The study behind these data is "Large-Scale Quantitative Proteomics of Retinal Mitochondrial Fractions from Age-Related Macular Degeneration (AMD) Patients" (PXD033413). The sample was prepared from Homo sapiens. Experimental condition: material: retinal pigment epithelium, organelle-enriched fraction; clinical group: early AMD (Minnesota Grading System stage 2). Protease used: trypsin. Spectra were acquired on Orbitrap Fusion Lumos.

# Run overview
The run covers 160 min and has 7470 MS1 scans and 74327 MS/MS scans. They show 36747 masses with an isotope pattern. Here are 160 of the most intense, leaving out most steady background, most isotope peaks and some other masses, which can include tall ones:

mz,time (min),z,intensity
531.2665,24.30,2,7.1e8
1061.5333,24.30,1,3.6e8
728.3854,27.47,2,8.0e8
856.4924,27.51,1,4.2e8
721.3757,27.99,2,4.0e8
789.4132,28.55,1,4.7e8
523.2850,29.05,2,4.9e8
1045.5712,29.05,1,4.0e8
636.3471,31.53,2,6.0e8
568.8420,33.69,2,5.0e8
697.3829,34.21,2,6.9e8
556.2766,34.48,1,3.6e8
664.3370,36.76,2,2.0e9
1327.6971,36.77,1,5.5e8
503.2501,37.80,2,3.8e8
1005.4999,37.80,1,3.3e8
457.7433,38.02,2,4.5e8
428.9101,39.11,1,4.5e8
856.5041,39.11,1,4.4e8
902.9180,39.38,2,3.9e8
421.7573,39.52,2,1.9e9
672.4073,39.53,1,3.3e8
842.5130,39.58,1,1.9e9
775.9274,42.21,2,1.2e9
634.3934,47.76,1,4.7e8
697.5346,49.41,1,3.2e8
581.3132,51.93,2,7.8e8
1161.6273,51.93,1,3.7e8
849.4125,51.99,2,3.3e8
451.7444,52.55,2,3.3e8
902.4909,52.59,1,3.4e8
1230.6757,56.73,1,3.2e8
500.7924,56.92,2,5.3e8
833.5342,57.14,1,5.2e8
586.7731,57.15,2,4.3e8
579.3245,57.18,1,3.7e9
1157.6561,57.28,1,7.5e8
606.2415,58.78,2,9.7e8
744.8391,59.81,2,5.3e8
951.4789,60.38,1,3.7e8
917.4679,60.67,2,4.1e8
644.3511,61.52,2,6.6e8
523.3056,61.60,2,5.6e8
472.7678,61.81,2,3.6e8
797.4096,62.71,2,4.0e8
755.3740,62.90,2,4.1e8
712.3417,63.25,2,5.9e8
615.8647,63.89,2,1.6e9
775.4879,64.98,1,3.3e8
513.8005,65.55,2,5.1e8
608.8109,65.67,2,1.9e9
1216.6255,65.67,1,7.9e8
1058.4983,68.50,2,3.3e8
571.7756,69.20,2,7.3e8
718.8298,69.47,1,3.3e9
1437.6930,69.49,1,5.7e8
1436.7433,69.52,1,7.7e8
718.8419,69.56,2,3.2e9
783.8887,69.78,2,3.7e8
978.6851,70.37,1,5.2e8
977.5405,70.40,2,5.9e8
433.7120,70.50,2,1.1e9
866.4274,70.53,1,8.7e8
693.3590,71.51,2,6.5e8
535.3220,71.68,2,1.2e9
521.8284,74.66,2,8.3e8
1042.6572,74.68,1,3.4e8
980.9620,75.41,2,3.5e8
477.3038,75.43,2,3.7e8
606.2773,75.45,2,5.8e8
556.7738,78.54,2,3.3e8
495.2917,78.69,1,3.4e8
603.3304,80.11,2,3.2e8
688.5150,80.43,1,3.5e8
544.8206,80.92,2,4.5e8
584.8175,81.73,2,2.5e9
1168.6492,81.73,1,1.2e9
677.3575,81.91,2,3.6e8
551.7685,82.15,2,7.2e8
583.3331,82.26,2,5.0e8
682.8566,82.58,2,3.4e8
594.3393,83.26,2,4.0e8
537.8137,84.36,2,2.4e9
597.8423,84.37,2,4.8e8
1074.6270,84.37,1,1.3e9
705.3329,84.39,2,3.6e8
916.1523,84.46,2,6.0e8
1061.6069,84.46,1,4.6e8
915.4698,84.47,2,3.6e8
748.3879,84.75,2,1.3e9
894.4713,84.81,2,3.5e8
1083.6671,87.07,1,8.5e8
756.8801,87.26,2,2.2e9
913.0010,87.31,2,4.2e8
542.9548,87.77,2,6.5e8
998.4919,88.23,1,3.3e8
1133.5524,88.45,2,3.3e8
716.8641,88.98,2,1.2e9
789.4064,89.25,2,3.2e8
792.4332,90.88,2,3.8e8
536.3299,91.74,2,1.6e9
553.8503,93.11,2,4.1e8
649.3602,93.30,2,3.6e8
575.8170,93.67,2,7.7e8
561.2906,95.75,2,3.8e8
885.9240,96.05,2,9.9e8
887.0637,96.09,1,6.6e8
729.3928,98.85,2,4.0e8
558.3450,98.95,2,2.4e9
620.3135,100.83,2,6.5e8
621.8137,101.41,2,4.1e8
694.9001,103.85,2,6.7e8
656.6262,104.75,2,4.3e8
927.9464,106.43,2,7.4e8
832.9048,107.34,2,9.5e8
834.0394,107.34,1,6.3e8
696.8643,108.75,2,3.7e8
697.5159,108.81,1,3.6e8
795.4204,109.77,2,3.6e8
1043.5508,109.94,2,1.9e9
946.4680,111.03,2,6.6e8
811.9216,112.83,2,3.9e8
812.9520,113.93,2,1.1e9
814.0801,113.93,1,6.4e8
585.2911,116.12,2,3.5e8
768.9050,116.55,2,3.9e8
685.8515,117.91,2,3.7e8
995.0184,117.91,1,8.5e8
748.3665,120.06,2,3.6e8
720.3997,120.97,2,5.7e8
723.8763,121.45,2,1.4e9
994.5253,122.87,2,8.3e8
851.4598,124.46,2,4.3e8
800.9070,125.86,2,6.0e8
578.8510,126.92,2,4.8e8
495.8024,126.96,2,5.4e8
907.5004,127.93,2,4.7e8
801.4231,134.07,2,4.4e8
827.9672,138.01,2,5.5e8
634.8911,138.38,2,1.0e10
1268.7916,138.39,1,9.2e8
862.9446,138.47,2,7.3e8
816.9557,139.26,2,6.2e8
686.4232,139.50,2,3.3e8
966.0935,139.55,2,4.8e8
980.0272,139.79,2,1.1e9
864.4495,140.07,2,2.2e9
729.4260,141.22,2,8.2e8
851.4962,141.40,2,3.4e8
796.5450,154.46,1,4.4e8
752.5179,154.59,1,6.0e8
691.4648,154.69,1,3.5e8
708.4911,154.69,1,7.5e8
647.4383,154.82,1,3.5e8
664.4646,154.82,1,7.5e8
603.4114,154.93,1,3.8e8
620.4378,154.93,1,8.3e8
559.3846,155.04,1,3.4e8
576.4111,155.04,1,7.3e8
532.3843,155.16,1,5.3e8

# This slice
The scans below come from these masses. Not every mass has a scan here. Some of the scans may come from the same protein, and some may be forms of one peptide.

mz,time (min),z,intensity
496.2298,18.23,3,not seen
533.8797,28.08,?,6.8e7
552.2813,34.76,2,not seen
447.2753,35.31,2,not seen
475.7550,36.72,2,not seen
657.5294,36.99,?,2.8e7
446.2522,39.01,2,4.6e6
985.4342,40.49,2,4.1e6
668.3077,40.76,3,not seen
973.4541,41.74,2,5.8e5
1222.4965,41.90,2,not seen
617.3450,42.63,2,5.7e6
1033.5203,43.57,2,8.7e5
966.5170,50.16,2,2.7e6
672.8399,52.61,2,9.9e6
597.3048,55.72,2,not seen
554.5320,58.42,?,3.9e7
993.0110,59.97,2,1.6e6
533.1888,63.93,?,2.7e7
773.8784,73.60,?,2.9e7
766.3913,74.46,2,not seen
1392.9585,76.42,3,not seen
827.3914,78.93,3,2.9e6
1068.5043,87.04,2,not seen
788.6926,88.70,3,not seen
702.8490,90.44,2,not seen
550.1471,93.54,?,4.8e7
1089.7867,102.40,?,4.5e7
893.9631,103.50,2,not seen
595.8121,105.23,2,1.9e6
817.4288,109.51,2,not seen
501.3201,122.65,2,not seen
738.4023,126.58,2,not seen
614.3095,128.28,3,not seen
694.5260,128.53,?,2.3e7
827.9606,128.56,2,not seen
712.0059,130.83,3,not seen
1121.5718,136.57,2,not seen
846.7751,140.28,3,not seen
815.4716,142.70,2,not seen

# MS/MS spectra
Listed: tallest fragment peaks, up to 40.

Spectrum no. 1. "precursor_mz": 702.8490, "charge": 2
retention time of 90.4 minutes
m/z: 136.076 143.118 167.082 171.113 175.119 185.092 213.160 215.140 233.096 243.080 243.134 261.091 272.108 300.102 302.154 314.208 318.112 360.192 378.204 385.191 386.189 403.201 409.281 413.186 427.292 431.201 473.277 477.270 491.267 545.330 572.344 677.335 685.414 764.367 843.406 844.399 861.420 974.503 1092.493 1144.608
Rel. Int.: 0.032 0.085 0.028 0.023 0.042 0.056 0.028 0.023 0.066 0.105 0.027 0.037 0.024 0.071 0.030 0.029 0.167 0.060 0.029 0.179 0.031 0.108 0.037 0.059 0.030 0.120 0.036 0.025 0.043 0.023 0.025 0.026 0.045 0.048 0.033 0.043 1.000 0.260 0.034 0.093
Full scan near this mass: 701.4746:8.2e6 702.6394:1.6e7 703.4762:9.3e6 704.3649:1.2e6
Possible peptides:
1. EMGIIPSWGGTTR | 0.99
Peak identities:
y1 +R 175.119
y6 677.335
y7 +S 764.367
y8 +P 861.420
y9 +I 974.503
y11 +GI 1144.608
b2 +EM 261.091
b3 +G 318.112
b4 +I 431.201
y3-NH3 360.192
y8-H2O 843.406
y8-NH3 844.399
b2-H2O 243.080
b3-H2O 300.102
b4-H2O 413.186
a2 233.096
a4 403.201
GI-CO internal 143.118
PS-H2O internal 167.082
GI internal 171.113
PS internal 185.092
MGI internal 302.154

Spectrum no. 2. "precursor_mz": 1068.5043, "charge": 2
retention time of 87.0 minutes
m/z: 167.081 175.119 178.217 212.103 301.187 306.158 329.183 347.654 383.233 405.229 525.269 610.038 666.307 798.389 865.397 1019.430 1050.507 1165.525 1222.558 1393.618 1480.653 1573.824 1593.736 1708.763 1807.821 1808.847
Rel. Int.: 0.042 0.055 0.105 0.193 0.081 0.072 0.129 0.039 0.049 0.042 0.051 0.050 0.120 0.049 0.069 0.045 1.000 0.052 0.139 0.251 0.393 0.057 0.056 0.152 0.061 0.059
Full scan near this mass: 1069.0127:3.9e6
Possible peptides:
1. GTAVVDLSGNGDPSSIC(+57.02)TVMR | 0.99
Peak identities:
y1 +R 175.119
y2 +M 306.158
y3 +V 405.229
y5 +C(+57.02)T 666.307
y9 1050.507
y10 +D 1165.525
y11 +G 1222.558
y13 +GN 1393.618
y14 +S 1480.653
y15 +L 1593.736
y16 +D 1708.763
y17 +V 1807.821
b4 329.183
b3-H2O 212.103
b6-H2O 525.269
a4 301.187

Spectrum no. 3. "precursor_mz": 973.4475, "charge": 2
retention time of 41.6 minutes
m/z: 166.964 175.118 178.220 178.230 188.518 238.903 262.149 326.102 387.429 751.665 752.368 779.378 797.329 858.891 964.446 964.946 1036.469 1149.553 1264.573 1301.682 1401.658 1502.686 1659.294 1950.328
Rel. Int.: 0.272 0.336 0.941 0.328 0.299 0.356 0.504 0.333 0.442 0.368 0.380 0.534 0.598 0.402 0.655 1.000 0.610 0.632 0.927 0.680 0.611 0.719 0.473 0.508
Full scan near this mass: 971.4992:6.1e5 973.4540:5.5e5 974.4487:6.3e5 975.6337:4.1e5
Possible peptides:
1. GTADVTHDLQEMKEESR | 0.99
Peak identities:
y1 +R 175.118
y2 +S 262.149
y6 779.378
y8 +QE 1036.469
y9 +L 1149.553
y10 +D 1264.573
y12 +TH 1502.686
y14++ +DV 858.891
b8 797.329
prec-H2O++ 964.446
prec-H2O++ isotope 964.946

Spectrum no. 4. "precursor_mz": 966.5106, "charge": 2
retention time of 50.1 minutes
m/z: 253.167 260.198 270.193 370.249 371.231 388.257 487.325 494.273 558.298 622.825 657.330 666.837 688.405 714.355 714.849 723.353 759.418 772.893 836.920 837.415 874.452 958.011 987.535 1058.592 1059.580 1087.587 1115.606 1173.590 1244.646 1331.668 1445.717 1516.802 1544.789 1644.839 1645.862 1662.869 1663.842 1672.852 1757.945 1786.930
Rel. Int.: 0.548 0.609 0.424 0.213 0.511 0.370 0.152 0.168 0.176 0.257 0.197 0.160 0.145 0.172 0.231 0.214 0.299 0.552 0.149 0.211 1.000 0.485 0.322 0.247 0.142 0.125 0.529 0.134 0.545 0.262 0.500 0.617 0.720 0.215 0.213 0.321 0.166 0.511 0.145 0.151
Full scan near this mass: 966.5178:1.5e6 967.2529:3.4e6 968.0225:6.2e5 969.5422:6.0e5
Possible peptides:
1. LRPQTYDLQESNVQLK | 0.99
Peak identities:
y2 +LK 260.198
y3 +Q 388.257
y4 +V 487.325
y6 +SN 688.405
y9 +LQE 1058.592
y14 1662.869
b2 +LR 270.193
b6 759.418
b7 +D 874.452
b8 +L 987.535
b8++ 494.273
b9 +Q 1115.606
b9++ 558.298
b10 +E 1244.646
b10++ 622.825
b11 +S 1331.668
b12 +N 1445.717
b12++ 723.353
b13 +V 1544.789
b13++ 772.893
b14 +Q 1672.852
b14++ 836.920
y3-H2O 370.249
y3-NH3 371.231
y14-H2O 1644.839
b2-NH3 253.167
b11-H2O++ 657.330
b12-H2O++ 714.355
b12-NH3++ 714.849
prec-NH3++ 958.011
b14++ isotope 837.415

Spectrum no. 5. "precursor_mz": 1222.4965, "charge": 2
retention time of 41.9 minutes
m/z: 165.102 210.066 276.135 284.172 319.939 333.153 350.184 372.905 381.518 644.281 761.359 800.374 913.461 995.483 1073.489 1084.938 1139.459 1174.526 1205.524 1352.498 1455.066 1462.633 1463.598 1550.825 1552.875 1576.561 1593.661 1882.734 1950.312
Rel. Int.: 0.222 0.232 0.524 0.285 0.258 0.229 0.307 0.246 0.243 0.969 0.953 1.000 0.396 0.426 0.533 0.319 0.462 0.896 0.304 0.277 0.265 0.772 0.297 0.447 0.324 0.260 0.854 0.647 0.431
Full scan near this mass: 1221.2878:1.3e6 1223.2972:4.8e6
Possible peptides:
1. FQGQTC(+57.02)EMC(+57.02)QTC(+57.02)LGVC(+57.02)AEHK | 0.99
Peak identities:
y2 +HK 284.172
y5 +C(+57.02)AE 644.281
y7 +GV 800.374
y8 +L 913.461
y9 +C(+57.02) 1073.489
y10 +T 1174.526
y12 +C(+57.02)Q 1462.633
y13 +M 1593.661
y15 +C(+57.02)E 1882.734
y18++ +GQT 1084.938
b2 +FQ 276.135
b3 +G 333.153

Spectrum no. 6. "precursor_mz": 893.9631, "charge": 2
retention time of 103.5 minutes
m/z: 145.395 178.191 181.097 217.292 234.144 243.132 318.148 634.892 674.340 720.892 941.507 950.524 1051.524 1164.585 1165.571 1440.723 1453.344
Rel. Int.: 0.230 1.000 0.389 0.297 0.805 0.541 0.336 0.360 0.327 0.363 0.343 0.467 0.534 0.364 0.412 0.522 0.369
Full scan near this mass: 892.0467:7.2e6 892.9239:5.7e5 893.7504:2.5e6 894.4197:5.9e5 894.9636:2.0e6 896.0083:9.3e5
Possible peptides:
1. IEEQSLHDVLFELSK | 0.90
Peak identities:
y2 +SK 234.144
y8 950.524
b2 +IE 243.132
b9 1051.524
b10 +L 1164.585
b12 +FE 1440.723

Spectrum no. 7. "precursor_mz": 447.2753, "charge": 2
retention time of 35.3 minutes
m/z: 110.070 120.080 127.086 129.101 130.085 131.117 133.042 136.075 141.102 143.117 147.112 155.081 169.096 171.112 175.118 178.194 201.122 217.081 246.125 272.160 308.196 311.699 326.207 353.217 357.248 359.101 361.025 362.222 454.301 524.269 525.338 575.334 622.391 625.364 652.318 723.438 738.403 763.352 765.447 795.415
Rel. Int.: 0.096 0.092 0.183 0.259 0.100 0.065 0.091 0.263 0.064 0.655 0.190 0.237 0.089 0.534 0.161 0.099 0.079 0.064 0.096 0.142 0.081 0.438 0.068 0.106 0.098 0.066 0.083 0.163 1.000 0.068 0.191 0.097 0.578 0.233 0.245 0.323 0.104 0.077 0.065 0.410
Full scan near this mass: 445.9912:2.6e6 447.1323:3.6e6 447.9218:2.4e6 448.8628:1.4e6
Possible peptides:
1. AVTPAPPIK | 0.99
Peak identities:
y1 +K 147.112
y3 +PI 357.248
y4 +P 454.301
y5 +A 525.338
y6 +P 622.391
y6++ 311.699
y7 +T 723.438
y7++ 362.222
b2 +AV 171.112
b3 +T 272.160
y1-H2O 129.101
y1-NH3 130.085
y7-H2O++ 353.217
a2 143.117
PA-CO internal 141.102
PA internal 169.096
VT internal 201.122
PPI internal 308.196

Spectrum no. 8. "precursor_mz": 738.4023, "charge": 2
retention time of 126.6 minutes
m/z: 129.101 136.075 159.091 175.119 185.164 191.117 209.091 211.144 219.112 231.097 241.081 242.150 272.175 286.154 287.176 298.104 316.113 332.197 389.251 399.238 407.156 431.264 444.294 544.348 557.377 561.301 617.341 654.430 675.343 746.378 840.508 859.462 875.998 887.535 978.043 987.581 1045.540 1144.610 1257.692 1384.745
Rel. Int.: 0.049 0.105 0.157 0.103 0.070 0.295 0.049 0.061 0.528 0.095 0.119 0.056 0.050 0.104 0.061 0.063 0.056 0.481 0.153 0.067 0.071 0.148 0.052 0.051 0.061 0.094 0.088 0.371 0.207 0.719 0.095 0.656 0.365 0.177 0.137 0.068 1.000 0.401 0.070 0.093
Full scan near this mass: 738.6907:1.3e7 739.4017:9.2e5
Possible peptides:
1. AFIVWLANGDTLR | 0.99
Peak identities:
y1 +R 175.119
y3 +TL 389.251
y5 +GD 561.301
y6 +N 675.343
y7 +A 746.378
y8 +L 859.462
y9 +W 1045.540
y10 +V 1144.610
y11 +I 1257.692
b2 +AF 219.112
b3 +I 332.197
b4 +V 431.264
b5 +W 617.341
a2 191.117
VW internal 286.154
IVW internal 399.238
immonium W 159.091
Probable co-eluting peptide: EEGFPIRPHYFWPLLVGR, 3+, precursor 738.39. Ions: b3 316.113, y4 444.294, y5 557.377, y6 654.430, y7 840.508, y8 987.581, y11 1384.745

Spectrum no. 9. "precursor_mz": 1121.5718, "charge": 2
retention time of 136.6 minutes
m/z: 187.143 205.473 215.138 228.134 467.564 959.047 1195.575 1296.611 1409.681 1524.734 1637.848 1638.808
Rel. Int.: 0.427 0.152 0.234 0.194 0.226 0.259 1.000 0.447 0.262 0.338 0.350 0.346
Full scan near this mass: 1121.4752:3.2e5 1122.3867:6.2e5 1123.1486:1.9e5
Possible peptides:
1. TIVQYLDLTPNQEYLFER | 0.90
Peak identities:
y9 1195.575
y10 +T 1296.611
y11 +L 1409.681
y12 +D 1524.734
y13 +L 1637.848
b2 +TI 215.138
a2 187.143
VQ internal 228.134

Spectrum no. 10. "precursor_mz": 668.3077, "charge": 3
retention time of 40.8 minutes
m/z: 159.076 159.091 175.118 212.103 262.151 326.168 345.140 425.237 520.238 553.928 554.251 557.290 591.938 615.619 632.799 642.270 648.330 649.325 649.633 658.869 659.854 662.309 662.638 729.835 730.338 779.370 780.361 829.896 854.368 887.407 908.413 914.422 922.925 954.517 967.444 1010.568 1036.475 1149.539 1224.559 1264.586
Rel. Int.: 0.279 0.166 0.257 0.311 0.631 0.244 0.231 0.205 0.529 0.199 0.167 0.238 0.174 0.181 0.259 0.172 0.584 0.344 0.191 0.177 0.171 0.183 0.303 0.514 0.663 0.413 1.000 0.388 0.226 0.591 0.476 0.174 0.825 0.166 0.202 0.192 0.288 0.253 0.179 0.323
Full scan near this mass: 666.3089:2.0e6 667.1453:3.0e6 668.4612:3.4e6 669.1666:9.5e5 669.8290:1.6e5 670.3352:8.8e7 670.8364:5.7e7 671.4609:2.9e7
Against scan 3, this peptide measures about 57.02 Da heavier. The peaks in common include that scan's y1, y2, y6, y8 and y10. Moved by the same mass, divided by the ion's charge: scan 3's b8 to 854.368, y14++ to 887.407.
Possible peptides:
1. GTADVTH(+57.02)DLQEMKEESR | 0.90
Peak identities:
y1 +R 175.118
y2 +S 262.151
y4 +EE 520.238
y5 +K 648.330
y6 +M 779.370
y7 +E 908.413
y8 +Q 1036.475
y10 +DL 1264.586
y10++ 632.799
y11++ +H(+57.02) 729.835
y12++ +T 780.361
y13++ +V 829.896
y14++ +D 887.407
y14+++ 591.938
y15++ +A 922.925
y15+++ 615.619
b2 +GT 159.076
b4 +AD 345.140
b8 854.368
b9 +L 967.444
b11 +QE 1224.559
y15-NH3++ 914.422
b3-H2O 212.103
prec-H2O+++ 662.309
prec-NH3+++ 662.638
y11++ isotope 730.338

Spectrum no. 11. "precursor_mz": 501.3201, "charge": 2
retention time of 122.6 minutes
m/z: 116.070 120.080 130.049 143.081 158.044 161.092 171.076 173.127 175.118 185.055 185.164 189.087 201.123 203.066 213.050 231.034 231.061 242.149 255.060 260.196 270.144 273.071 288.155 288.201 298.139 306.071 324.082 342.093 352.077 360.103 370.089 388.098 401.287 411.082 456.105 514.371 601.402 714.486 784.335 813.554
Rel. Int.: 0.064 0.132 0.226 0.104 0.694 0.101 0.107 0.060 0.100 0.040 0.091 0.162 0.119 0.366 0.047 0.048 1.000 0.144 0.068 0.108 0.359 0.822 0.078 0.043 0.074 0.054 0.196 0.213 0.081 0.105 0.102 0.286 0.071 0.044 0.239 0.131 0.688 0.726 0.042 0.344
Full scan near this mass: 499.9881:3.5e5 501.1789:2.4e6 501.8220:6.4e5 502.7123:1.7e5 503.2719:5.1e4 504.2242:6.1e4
Possible peptides:
1. STVLSLLLR | 0.99
Peak identities:
y1 +R 175.118
y2 +L 288.201
y3 +L 401.287
y4 +L 514.371
y5 +S 601.402
y6 +L 714.486
y7 +V 813.554
b2 +ST 189.087
b3 +V 288.155
b2-H2O 171.076
b3-H2O 270.144
a2 161.092

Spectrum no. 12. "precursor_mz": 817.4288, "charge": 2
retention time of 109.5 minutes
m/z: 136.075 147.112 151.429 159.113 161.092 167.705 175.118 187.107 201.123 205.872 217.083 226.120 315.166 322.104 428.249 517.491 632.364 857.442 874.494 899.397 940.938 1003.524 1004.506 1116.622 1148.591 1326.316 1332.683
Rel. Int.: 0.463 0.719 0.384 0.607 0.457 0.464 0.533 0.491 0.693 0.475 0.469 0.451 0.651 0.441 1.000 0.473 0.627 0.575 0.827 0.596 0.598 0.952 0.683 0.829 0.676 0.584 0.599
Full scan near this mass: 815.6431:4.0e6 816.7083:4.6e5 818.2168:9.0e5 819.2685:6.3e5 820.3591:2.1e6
Possible peptides:
1. LSTDTLEELKEIDK | 0.99
Peak identities:
y1 +K 147.112
y5 632.364
y7 +EL 874.494
y8 +E 1003.524
y9 +L 1116.622
y11 +DT 1332.683
b2 +LS 201.123

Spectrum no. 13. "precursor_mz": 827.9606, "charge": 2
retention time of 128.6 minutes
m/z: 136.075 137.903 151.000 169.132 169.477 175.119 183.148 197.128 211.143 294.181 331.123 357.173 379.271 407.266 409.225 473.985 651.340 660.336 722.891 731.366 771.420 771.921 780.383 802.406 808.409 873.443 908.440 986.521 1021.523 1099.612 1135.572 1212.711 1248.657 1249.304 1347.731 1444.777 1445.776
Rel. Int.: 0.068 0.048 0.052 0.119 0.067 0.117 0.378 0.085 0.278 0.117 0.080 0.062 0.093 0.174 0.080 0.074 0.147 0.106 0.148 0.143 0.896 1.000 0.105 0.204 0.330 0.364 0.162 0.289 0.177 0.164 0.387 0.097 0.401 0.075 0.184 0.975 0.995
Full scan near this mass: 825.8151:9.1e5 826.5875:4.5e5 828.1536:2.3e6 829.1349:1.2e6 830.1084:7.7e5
Possible peptides:
1. LPPVLNLQELEAYR | 0.99
Peak identities:
y1 +R 175.119
y3 +AY 409.225
y5 +LE 651.340
y6 +E 780.383
y7 +Q 908.440
y8 +L 1021.523
y9 +N 1135.572
y10 +L 1248.657
y11 +V 1347.731
y12 +P 1444.777
y12++ 722.891
y13++ +P 771.420
b2 +LP 211.143
b4 +PV 407.266
a2 183.148
a4 379.271
PV-CO internal 169.132
PV internal 197.128
PPV internal 294.181
immonium Y 136.075
y13++ isotope 771.921
y12 isotope 1445.776

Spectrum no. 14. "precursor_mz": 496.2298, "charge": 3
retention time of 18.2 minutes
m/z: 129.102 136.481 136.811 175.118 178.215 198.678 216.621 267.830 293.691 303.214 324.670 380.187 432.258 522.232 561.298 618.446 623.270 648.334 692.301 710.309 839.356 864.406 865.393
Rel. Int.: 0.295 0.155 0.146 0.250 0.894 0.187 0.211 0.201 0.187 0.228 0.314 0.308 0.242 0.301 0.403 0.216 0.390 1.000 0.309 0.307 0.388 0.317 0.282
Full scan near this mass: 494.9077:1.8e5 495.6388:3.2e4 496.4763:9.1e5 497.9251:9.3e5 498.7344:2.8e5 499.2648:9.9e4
Possible peptides:
1. SRDYTSESEEKR | 0.99
Peak identities:
y1 +R 175.118
y2 +K 303.214
y3 +E 432.258
y4 +E 561.298
y5 +S 648.334
y5++ 324.670
y7 +SE 864.406
b4 522.232
b5 +T 623.270
b6 +S 710.309
b7 +E 839.356
y6-H2O++ 380.187
b6-H2O 692.301

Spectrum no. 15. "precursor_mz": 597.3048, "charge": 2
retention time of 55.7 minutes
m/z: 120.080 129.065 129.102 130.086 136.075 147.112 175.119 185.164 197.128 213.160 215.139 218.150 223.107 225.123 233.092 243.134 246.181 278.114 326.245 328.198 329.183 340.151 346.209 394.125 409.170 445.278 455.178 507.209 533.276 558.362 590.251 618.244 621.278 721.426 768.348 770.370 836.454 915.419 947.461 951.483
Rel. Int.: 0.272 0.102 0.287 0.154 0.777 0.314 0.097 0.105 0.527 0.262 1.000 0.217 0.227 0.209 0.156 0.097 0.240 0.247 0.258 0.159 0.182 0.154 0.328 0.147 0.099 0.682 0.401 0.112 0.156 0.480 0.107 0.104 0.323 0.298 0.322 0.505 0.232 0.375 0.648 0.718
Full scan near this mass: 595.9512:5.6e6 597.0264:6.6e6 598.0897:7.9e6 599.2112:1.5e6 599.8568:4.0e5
Possible peptides:
1. EIDDYIVQAK | 0.99
Peak identities:
y1 +K 147.112
y2 +A 218.150
y3 +Q 346.209
y4 +V 445.278
y5 +I 558.362
y6 +Y 721.426
y7 +D 836.454
y8 +D 951.483
b2 +EI 243.134
y1-H2O 129.102
y1-NH3 130.086
y3-H2O 328.198
y3-NH3 329.183
b2-H2O 225.123
b3-H2O 340.151
b4-H2O 455.178
b5-H2O 618.244
a2 215.139
IV-CO internal 185.164
IV internal 213.160
DDY internal 394.125
IDDY internal 507.209
immonium Y 136.075

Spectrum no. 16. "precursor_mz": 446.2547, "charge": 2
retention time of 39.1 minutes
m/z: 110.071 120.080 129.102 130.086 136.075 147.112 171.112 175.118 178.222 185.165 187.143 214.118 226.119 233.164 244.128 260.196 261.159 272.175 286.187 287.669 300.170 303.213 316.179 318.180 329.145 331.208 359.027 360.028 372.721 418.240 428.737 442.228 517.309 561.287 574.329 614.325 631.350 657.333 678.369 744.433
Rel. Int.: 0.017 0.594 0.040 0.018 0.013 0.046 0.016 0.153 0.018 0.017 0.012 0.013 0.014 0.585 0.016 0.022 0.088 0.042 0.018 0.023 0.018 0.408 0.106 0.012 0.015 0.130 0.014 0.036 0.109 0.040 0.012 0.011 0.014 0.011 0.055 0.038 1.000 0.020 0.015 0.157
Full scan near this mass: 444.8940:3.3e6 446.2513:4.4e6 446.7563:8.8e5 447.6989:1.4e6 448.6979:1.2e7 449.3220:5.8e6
Possible peptides:
1. FLGGVDKR | 0.99
Peak identities:
y1 +R 175.118
y2 +K 303.213
y3 +D 418.240
y4 +V 517.309
y5 +G 574.329
y5++ 287.669
y6 +G 631.350
y6++ 316.179
y7 +L 744.433
y7++ 372.721
b2 +FL 261.159
b3 +G 318.180
y2-NH3 286.187
y6-NH3 614.325
b3-H2O 300.170
a2 233.164
LG internal 171.112
GGV internal 214.118
DK internal 244.128
GGVD internal 329.145
immonium F 120.080

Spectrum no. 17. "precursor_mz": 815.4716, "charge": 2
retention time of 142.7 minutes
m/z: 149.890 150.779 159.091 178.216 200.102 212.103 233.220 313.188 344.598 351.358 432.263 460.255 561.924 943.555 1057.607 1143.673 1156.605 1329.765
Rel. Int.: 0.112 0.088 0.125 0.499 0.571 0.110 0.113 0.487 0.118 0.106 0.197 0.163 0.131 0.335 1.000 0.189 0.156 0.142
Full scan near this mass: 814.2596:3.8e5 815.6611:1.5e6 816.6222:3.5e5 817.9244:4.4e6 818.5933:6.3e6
Possible peptides:
1. AQLFIPLNISC(+57.02)LLK | 0.90
Peak identities:
y9 1057.607
b2 +AQ 200.102
b3 +L 313.188
b4 +F 460.255
a4 432.263

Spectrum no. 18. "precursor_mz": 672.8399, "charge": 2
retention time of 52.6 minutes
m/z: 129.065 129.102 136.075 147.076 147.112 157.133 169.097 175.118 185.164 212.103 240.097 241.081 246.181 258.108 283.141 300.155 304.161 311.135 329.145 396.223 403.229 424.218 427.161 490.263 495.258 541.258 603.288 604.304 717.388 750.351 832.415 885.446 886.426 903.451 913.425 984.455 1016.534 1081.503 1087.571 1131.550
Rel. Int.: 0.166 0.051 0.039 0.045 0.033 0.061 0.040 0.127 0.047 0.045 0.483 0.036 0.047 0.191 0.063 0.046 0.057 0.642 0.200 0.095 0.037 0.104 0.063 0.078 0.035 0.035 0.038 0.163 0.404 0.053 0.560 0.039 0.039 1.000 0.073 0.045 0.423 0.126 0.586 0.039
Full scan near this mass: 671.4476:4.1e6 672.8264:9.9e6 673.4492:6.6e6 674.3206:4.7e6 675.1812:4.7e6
Possible peptides:
1. EQALADLNSVER | 0.99
Peak identities:
y1 +R 175.118
y2 +E 304.161
y3 +V 403.229
y4 +S 490.263
y5 +N 604.304
y6 +L 717.388
y7 +D 832.415
y8 +A 903.451
y9 +L 1016.534
y10 +A 1087.571
b2 +EQ 258.108
b3 +A 329.145
y8-H2O 885.446
y8-NH3 886.426
b2-H2O 240.097
b2-NH3 241.081
b3-H2O 311.135
b4-H2O 424.218
b5-H2O 495.258
LAD internal 300.155
Probable co-eluting peptide: KVTHAVVTVPAYFNDAQR, 3+, precursor 672.69. Ions: y5 603.288, y6 750.351, y8 984.455, y9 1081.503

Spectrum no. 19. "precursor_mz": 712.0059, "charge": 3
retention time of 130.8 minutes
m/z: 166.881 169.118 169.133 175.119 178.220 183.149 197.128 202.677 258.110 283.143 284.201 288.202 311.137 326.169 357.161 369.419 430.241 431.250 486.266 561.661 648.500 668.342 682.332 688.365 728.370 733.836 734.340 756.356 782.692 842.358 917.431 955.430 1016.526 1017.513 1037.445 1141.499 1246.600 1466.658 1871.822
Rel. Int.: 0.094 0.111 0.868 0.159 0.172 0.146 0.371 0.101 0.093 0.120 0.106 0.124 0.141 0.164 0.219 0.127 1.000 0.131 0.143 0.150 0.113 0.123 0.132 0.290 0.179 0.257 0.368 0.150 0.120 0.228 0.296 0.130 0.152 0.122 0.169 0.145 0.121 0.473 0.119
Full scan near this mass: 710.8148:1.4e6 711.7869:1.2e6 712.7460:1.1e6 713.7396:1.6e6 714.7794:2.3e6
Possible peptides:
1. PVC(+57.02)TPLPVEGELC(+57.02)HDPASR | 0.99
Peak identities:
y1 +R 175.119
y4 +PAS 430.241
y6 +HD 682.332
y7 +C(+57.02) 842.358
y8 +L 955.430
y10 +GE 1141.499
y13 +PVE 1466.658
y13++ 733.836
b2 +PV 197.128
b3 +C(+57.02) 357.161
b6 +TPL 668.342
a2 169.133
PVE internal 326.169
y13++ isotope 734.340

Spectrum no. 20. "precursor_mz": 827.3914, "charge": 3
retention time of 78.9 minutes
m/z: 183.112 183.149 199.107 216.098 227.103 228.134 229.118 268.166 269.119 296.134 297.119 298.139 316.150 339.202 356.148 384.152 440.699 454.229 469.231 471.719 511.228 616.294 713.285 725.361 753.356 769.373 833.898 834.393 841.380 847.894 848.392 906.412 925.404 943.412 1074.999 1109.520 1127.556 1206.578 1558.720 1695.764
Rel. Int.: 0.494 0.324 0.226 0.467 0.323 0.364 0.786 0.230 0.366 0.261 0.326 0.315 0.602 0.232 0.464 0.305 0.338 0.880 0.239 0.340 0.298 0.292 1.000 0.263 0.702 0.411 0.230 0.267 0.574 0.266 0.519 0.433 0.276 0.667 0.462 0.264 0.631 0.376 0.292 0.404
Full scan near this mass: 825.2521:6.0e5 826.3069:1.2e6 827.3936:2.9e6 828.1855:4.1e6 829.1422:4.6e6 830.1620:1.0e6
Possible peptides:
1. QGGASQSDKT(-18.01)PEELFHPLGADSQV | 0.15
2. QGGASQSD(-18.01)KTPEELFHPLGADSQV | 0.15
3. QGGASQS(-18.01)DKTPEELFHPLGADSQV | 0.05
The fragments leave the site open.
Peak identities, assuming the first:
b10++ 471.719
b16++ 847.894
y2-H2O 228.134
y2-NH3 229.118
y3-NH3 316.150
y8-NH3 769.373
y20-H2O++ 1074.999
b4-H2O 296.134
b4-NH3 297.119
b5-NH3 384.152
b6-H2O 511.228
b8-H2O 713.285
b9-H2O 841.380
b10-NH3 925.404
b22-NH3++ 1109.520
GAS internal 216.098
PLG internal 268.166
PLGA internal 339.202
PEE internal 356.148
PLGAD internal 454.229
PEEL internal 469.231
PEELF internal 616.294
PEELFH internal 753.356
b16++ isotope 848.392

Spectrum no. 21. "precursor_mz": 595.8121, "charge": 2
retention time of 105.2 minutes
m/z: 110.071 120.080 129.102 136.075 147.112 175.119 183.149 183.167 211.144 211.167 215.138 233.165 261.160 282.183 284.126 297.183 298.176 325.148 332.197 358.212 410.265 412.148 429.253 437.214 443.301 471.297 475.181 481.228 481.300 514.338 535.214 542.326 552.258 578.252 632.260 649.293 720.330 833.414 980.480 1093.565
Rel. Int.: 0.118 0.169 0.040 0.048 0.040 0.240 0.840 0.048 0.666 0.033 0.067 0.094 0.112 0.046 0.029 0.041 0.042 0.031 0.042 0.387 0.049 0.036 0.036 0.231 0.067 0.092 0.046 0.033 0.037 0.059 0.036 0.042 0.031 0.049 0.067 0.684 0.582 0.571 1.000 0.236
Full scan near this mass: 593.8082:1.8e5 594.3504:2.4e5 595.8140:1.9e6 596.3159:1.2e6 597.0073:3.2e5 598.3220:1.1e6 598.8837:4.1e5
Possible peptides:
1. PLFLAPDFDR | 0.99
Peak identities:
y1 +R 175.119
y3 +FD 437.214
y5 +PD 649.293
y5++ 325.148
y6 +A 720.330
y7 +L 833.414
y8 +F 980.480
y9 +L 1093.565
b2 +PL 211.144
b3 +F 358.212
b4 +L 471.297
y4-NH3 535.214
y5-NH3 632.260
a2 183.149
a4 443.301
LF-CO internal 233.165
LF internal 261.160
LAP internal 282.183
APD internal 284.126
FLA internal 332.197
PDFD internal 475.181
immonium F 120.080

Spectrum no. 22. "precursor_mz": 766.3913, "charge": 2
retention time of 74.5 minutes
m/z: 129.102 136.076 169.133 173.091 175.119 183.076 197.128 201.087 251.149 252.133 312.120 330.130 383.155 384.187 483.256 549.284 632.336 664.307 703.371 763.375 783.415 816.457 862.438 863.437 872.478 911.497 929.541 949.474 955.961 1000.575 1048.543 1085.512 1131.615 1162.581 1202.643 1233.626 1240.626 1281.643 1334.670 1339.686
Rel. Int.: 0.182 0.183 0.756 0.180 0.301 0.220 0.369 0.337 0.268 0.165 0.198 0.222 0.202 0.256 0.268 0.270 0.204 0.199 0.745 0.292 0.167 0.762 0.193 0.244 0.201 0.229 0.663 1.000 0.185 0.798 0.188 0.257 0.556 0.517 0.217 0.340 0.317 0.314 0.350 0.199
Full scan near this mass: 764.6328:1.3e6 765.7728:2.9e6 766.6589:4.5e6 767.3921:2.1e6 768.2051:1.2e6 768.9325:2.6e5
Possible peptides:
1. EAEAMALLAEAERK | 0.99
Peak identities:
y5 632.336
y6 +A 703.371
y7 +L 816.457
y8 +L 929.541
y9 +A 1000.575
y10 +M 1131.615
y11 +A 1202.643
b2 +EA 201.087
b3 +E 330.130
y1-H2O 129.102
b2-H2O 183.076
b3-H2O 312.120
b4-H2O 383.155
a2 173.091
Probable co-eluting peptide: VPTANVSVVDLTC(+57.02)R, 2+, precursor 765.90. Ions: y1 175.119, b2 197.128, b5 483.256, y4 549.284, y5 664.307, y6 763.375, y7 862.438, y8 949.474, y9 1048.543, y10 1162.581, y11 1233.626, y12 1334.670

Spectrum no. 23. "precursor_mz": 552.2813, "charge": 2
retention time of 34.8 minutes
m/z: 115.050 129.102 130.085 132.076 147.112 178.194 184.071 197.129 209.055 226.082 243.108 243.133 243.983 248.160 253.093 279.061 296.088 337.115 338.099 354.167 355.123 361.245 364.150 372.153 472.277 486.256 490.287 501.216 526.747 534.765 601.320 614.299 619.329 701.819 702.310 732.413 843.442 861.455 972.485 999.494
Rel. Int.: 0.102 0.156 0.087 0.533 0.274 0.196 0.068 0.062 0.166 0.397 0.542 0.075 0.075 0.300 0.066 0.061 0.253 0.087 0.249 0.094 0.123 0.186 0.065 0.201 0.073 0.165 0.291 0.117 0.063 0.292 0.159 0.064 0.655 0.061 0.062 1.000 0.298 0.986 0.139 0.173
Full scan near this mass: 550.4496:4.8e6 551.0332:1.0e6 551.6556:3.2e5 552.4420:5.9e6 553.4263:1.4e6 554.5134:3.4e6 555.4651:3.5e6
Possible peptides:
1. NQEIEELTK | 0.99
Peak identities:
y1 +K 147.112
y2 +T 248.160
y3 +L 361.245
y4 +E 490.287
y5 +E 619.329
y6 +I 732.413
y7 +E 861.455
b2 +NQ 243.108
b3 +E 372.153
y1-H2O 129.102
y1-NH3 130.085
y4-H2O 472.277
y5-H2O 601.320
y7-H2O 843.442
y8-NH3 972.485
y8-H2O++ 486.256
b2-NH3 226.082
b3-NH3 355.123
EI internal 243.133
EIEE internal 501.216

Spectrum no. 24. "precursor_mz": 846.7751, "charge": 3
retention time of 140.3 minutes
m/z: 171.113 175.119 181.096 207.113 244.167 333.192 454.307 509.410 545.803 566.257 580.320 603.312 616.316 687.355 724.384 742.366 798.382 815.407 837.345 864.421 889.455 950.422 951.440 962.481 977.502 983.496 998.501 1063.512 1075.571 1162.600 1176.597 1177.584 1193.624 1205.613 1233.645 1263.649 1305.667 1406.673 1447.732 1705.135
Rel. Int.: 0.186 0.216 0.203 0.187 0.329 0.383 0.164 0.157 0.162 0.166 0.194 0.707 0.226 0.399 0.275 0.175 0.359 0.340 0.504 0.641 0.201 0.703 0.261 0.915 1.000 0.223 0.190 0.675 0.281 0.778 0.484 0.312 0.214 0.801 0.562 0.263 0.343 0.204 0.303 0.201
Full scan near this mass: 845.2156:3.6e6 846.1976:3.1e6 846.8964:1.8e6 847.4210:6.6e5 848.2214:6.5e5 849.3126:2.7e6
Possible peptides:
1. LGQHIEDALLDVASLFQAGQHFK at M+1 | 0.99
Peak identities:
y5 616.316
y6 +A 687.355
y7 +Q 815.407
y8 +F 962.481
y9 +L 1075.571
y10 +S 1162.600
y11 +A 1233.645
y13 +DV 1447.732
b2 +LG 171.113
b8 864.421
b9 +L 977.502
b10++ +L 545.803
b11 +D 1205.613
b11++ 603.312
y7-NH3 798.382

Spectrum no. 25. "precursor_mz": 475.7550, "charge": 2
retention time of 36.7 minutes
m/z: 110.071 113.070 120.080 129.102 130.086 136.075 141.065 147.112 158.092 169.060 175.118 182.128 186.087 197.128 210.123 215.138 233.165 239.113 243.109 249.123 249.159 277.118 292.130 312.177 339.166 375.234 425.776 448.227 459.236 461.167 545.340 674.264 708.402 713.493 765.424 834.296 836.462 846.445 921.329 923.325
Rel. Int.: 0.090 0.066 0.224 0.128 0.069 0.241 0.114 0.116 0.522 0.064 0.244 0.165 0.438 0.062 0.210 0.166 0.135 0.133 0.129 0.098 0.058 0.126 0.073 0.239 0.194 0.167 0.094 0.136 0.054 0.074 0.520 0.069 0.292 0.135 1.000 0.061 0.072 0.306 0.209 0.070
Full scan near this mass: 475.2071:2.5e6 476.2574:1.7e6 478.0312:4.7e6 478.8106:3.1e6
Possible peptides:
1. NAGYAVSLR | 0.99
Peak identities:
y1 +R 175.118
y3 +SL 375.234
y5 +AV 545.340
y6 +Y 708.402
y7 +G 765.424
y8 +A 836.462
b2 +NA 186.087
b3 +G 243.109
b2-NH3 169.060
a2 158.092
AGY internal 292.130
immonium Y 136.075

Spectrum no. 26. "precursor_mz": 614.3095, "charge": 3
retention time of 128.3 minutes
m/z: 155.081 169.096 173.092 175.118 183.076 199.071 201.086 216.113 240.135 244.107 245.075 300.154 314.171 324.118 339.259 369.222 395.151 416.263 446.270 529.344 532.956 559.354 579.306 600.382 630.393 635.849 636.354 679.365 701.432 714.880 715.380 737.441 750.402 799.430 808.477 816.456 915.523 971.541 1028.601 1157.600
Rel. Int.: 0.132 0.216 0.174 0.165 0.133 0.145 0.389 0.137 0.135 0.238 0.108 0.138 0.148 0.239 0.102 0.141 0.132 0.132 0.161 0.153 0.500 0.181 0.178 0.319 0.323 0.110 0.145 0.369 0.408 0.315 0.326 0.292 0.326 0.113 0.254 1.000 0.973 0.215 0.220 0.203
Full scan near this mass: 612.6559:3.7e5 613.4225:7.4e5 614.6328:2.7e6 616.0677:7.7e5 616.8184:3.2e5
Possible peptides:
1. EDPAASLDAYAHALLAGR | 0.99
Peak identities:
y1 +R 175.118
y4 +LAG 416.263
y5 +L 529.344
y6 +A 600.382
y7 +H 737.441
y7++ 369.222
y8 +A 808.477
y9 +Y 971.541
y11 +DA 1157.600
y11++ 579.306
y12++ +L 635.849
y13++ +S 679.365
y14++ +A 714.880
y15++ +A 750.402
y16+++ +P 532.956
b2 +ED 245.075
b3-H2O 324.118
b4-H2O 395.151
PAA internal 240.135
LDA internal 300.154
y12++ isotope 636.354
y14++ isotope 715.380

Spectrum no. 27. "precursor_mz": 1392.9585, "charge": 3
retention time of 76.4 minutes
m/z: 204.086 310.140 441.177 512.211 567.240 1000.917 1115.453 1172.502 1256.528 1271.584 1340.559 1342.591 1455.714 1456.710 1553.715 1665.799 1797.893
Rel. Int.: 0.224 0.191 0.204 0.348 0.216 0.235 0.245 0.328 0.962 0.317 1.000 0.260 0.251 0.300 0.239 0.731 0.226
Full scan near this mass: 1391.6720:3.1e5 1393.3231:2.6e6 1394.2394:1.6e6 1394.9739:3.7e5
Possible peptides:
1. IPNKPEFEDSNPSPLPPDMAPGQSYQPQSESASSSSMDK | 0.60
Peak identities:
y5 567.240
y11 1115.453
y13 +PQ 1340.559
y19++ 1000.917
y24++ 1256.528
b11 1271.584
b15 1665.799
PPD internal 310.140
PPDM internal 441.177
PPDMA internal 512.211

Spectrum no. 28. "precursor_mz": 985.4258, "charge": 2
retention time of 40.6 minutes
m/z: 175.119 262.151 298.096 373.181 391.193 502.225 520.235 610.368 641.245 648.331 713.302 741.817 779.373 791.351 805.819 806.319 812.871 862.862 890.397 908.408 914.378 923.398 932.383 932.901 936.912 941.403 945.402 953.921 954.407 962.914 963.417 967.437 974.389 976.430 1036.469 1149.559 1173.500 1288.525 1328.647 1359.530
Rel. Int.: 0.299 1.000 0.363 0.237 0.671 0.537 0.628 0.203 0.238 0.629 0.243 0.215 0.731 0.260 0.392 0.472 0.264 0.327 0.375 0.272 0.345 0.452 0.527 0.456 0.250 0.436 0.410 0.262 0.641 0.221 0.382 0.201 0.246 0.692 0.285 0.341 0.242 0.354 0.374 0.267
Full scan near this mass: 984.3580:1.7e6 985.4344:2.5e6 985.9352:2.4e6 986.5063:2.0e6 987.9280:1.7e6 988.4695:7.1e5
Possible peptides: no confident match

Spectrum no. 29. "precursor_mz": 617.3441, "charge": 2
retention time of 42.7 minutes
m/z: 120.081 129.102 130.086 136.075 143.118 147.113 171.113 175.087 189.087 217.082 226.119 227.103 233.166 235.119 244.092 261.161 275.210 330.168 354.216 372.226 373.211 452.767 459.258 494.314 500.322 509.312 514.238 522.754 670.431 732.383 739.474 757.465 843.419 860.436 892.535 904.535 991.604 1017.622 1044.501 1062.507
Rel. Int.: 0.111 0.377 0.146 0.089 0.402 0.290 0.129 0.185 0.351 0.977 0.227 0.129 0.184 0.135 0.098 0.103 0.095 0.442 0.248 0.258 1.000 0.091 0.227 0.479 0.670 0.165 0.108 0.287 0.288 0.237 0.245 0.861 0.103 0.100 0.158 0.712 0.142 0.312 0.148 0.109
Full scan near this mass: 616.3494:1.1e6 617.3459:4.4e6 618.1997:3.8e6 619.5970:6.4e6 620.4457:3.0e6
Possible peptides:
1. SELFSGLPQKK | 0.99
Peak identities:
y1 +K 147.113
y2 +K 275.210
y4 +PQ 500.322
y6 +GL 670.431
y7 +S 757.465
y8 +F 904.535
y8++ 452.767
y9 +L 1017.622
y9++ 509.312
b2 +SE 217.082
b3 +L 330.168
y1-H2O 129.102
y1-NH3 130.086
a2 189.087
GL-CO internal 143.118
GL internal 171.113
PQ internal 226.119
LF-CO internal 233.166
LF internal 261.161
PQK internal 354.216
immonium F 120.081
Probable co-eluting peptide: KLVAIVDPHIK, 2+, precursor 616.89. Ions: y4 494.314, b7 739.474, y8 892.535, y9 991.604

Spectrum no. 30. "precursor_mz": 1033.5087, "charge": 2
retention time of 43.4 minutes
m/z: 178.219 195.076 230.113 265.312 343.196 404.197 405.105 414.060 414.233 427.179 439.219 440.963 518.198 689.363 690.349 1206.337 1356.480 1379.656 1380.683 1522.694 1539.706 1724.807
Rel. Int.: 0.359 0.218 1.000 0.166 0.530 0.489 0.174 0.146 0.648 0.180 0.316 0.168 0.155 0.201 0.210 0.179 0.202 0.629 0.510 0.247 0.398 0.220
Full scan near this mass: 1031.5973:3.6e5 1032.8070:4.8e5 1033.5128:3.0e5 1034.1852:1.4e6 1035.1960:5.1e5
Possible peptides:
1. TQIAIC(+57.02)PNNHEVHIYEK | 0.90
Peak identities:
y3 +YEK 439.219
y5 +HI 689.363
y11 1379.656
y11++ 690.349
y12 +C(+57.02) 1539.706
b2 +TQ 230.113
b3 +I 343.196
b4 +A 414.233
y12-NH3 1522.694

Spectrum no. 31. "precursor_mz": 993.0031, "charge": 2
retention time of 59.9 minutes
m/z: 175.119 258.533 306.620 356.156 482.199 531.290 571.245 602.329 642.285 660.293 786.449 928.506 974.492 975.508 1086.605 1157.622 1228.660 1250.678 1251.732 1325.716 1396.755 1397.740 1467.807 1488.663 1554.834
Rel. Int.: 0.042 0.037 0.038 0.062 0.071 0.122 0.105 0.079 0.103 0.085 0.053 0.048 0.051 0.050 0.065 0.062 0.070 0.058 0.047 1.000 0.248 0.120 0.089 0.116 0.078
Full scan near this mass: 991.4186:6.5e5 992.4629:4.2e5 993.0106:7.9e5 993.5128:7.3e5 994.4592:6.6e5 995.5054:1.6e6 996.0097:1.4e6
Possible peptides:
1. SGASGASAAPAASAAAALAPSATR | 0.99
Peak identities:
y1 +R 175.119
y5 531.290
y6 +A 602.329
y8 +AL 786.449
y10 +AA 928.506
y12 +SA 1086.605
y13 +A 1157.622
y14 +A 1228.660
y15 +P 1325.716
y16 +A 1396.755
y17 +A 1467.807
y18 +S 1554.834
b9 660.293
b8-H2O 571.245
b9-H2O 642.285

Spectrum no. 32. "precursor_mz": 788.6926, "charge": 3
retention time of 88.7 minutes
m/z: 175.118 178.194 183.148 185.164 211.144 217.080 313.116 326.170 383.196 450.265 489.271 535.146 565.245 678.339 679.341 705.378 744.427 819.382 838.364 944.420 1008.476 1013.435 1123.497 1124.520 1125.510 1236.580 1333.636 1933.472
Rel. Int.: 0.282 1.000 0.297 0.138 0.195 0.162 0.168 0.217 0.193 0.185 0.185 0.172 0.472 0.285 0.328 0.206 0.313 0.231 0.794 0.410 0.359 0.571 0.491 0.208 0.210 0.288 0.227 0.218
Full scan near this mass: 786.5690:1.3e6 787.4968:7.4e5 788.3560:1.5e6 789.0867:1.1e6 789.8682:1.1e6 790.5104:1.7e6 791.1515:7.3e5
Possible peptides:
1. APVSVSC(+57.02)GGESPLDGIC(+57.02)LSESDK | 0.90
Peak identities:
y5 565.245
y6 +L 678.339
y7 +C(+57.02) 838.364
y9 +GI 1008.476
y10 +D 1123.497
y11 +L 1236.580
y12 +P 1333.636
b10 944.420
b11-H2O 1013.435
PL-CO internal 183.148
PL internal 211.144
PLD internal 326.170
PLDG internal 383.196

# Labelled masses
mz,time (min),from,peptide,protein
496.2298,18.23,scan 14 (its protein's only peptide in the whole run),SRDYTSESEEKR,GRAMD1B (rests on one peptide)
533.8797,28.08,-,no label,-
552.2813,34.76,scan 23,NQEIEELTK,TACC1
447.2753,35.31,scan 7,AVTPAPPIK,NDUFA7
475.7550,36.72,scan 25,NAGYAVSLR,SYNJ2BP
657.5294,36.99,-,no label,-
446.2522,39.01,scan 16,FLGGVDKR,SLC25A5
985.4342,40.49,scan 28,no label,-
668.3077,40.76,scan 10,GTADVTH(+57.02)DLQEMKEESR,SLC2A1
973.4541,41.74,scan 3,GTADVTHDLQEMKEESR,SLC2A1
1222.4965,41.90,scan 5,FQGQTC(+57.02)EMC(+57.02)QTC(+57.02)LGVC(+57.02)AEHK,ITGB1
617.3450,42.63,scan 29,SELFSGLPQKK,RARS2
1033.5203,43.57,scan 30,TQIAIC(+57.02)PNNHEVHIYEK,ARPC1B
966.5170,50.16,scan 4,LRPQTYDLQESNVQLK,SEPTIN8
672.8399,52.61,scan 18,EQALADLNSVER,TACC1
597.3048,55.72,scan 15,EIDDYIVQAK,REEP3
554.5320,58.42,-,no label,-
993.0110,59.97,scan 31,SGASGASAAPAASAAAALAPSATR,CENPV
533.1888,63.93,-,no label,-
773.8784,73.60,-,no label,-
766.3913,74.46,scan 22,EAEAMALLAEAERK,NAPA
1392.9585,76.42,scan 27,IPNKPEFEDSNPSPLPPDMAPGQSYQPQSESASSSSMDK (uncertain),"PTPN13, if the peptide is right"
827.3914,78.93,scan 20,QGGASQSDKT(-18.01)PEELFHPLGADSQV (only a guess),"SLC2A1, if the peptide is right"
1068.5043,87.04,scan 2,GTAVVDLSGNGDPSSIC(+57.02)TVMR,RARS2
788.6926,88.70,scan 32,APVSVSC(+57.02)GGESPLDGIC(+57.02)LSESDK,TACC1
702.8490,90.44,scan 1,EMGIIPSWGGTTR,ECHDC1
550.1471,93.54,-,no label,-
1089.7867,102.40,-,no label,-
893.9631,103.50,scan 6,IEEQSLHDVLFELSK,ATP11A
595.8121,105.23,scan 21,PLFLAPDFDR,HACD3
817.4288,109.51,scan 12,LSTDTLEELKEIDK,UQCC2
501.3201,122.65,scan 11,STVLSLLLR,ABCB10
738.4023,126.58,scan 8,AFIVWLANGDTLR,TBL2
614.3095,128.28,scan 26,EDPAASLDAYAHALLAGR,CPT1C
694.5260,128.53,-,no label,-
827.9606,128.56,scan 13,LPPVLNLQELEAYR,VPS50
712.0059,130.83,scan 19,PVC(+57.02)TPLPVEGELC(+57.02)HDPASR,DKK3
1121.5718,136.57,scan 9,TIVQYLDLTPNQEYLFER,TMEM209
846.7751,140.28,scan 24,LGQHIEDALLDVASLFQAGQHFK at M+1,CPT1C
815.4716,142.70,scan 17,AQLFIPLNISC(+57.02)LLK,DEPDC5

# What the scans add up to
- Scans 2 and 29: 2 peptides of Probable arginine--tRNA ligase, mitochondrial (RARS2, Q5T160). These scans cover residues 116-126 and 295-315 of its 578 residues.
- Scans 18, 23 and 32: 3 peptides of Transforming acidic coiled-coil-containing protein 1 (TACC1, O75410). These scans cover residues 581-603, 675-686 and 784-792 of its 805 residues.
- Scans 24 and 26: 2 peptides of Palmitoyl thioesterase CPT1C (CPT1C, Q8TCG5). These scans cover residues 427-444 and 747-769 of its 803 residues.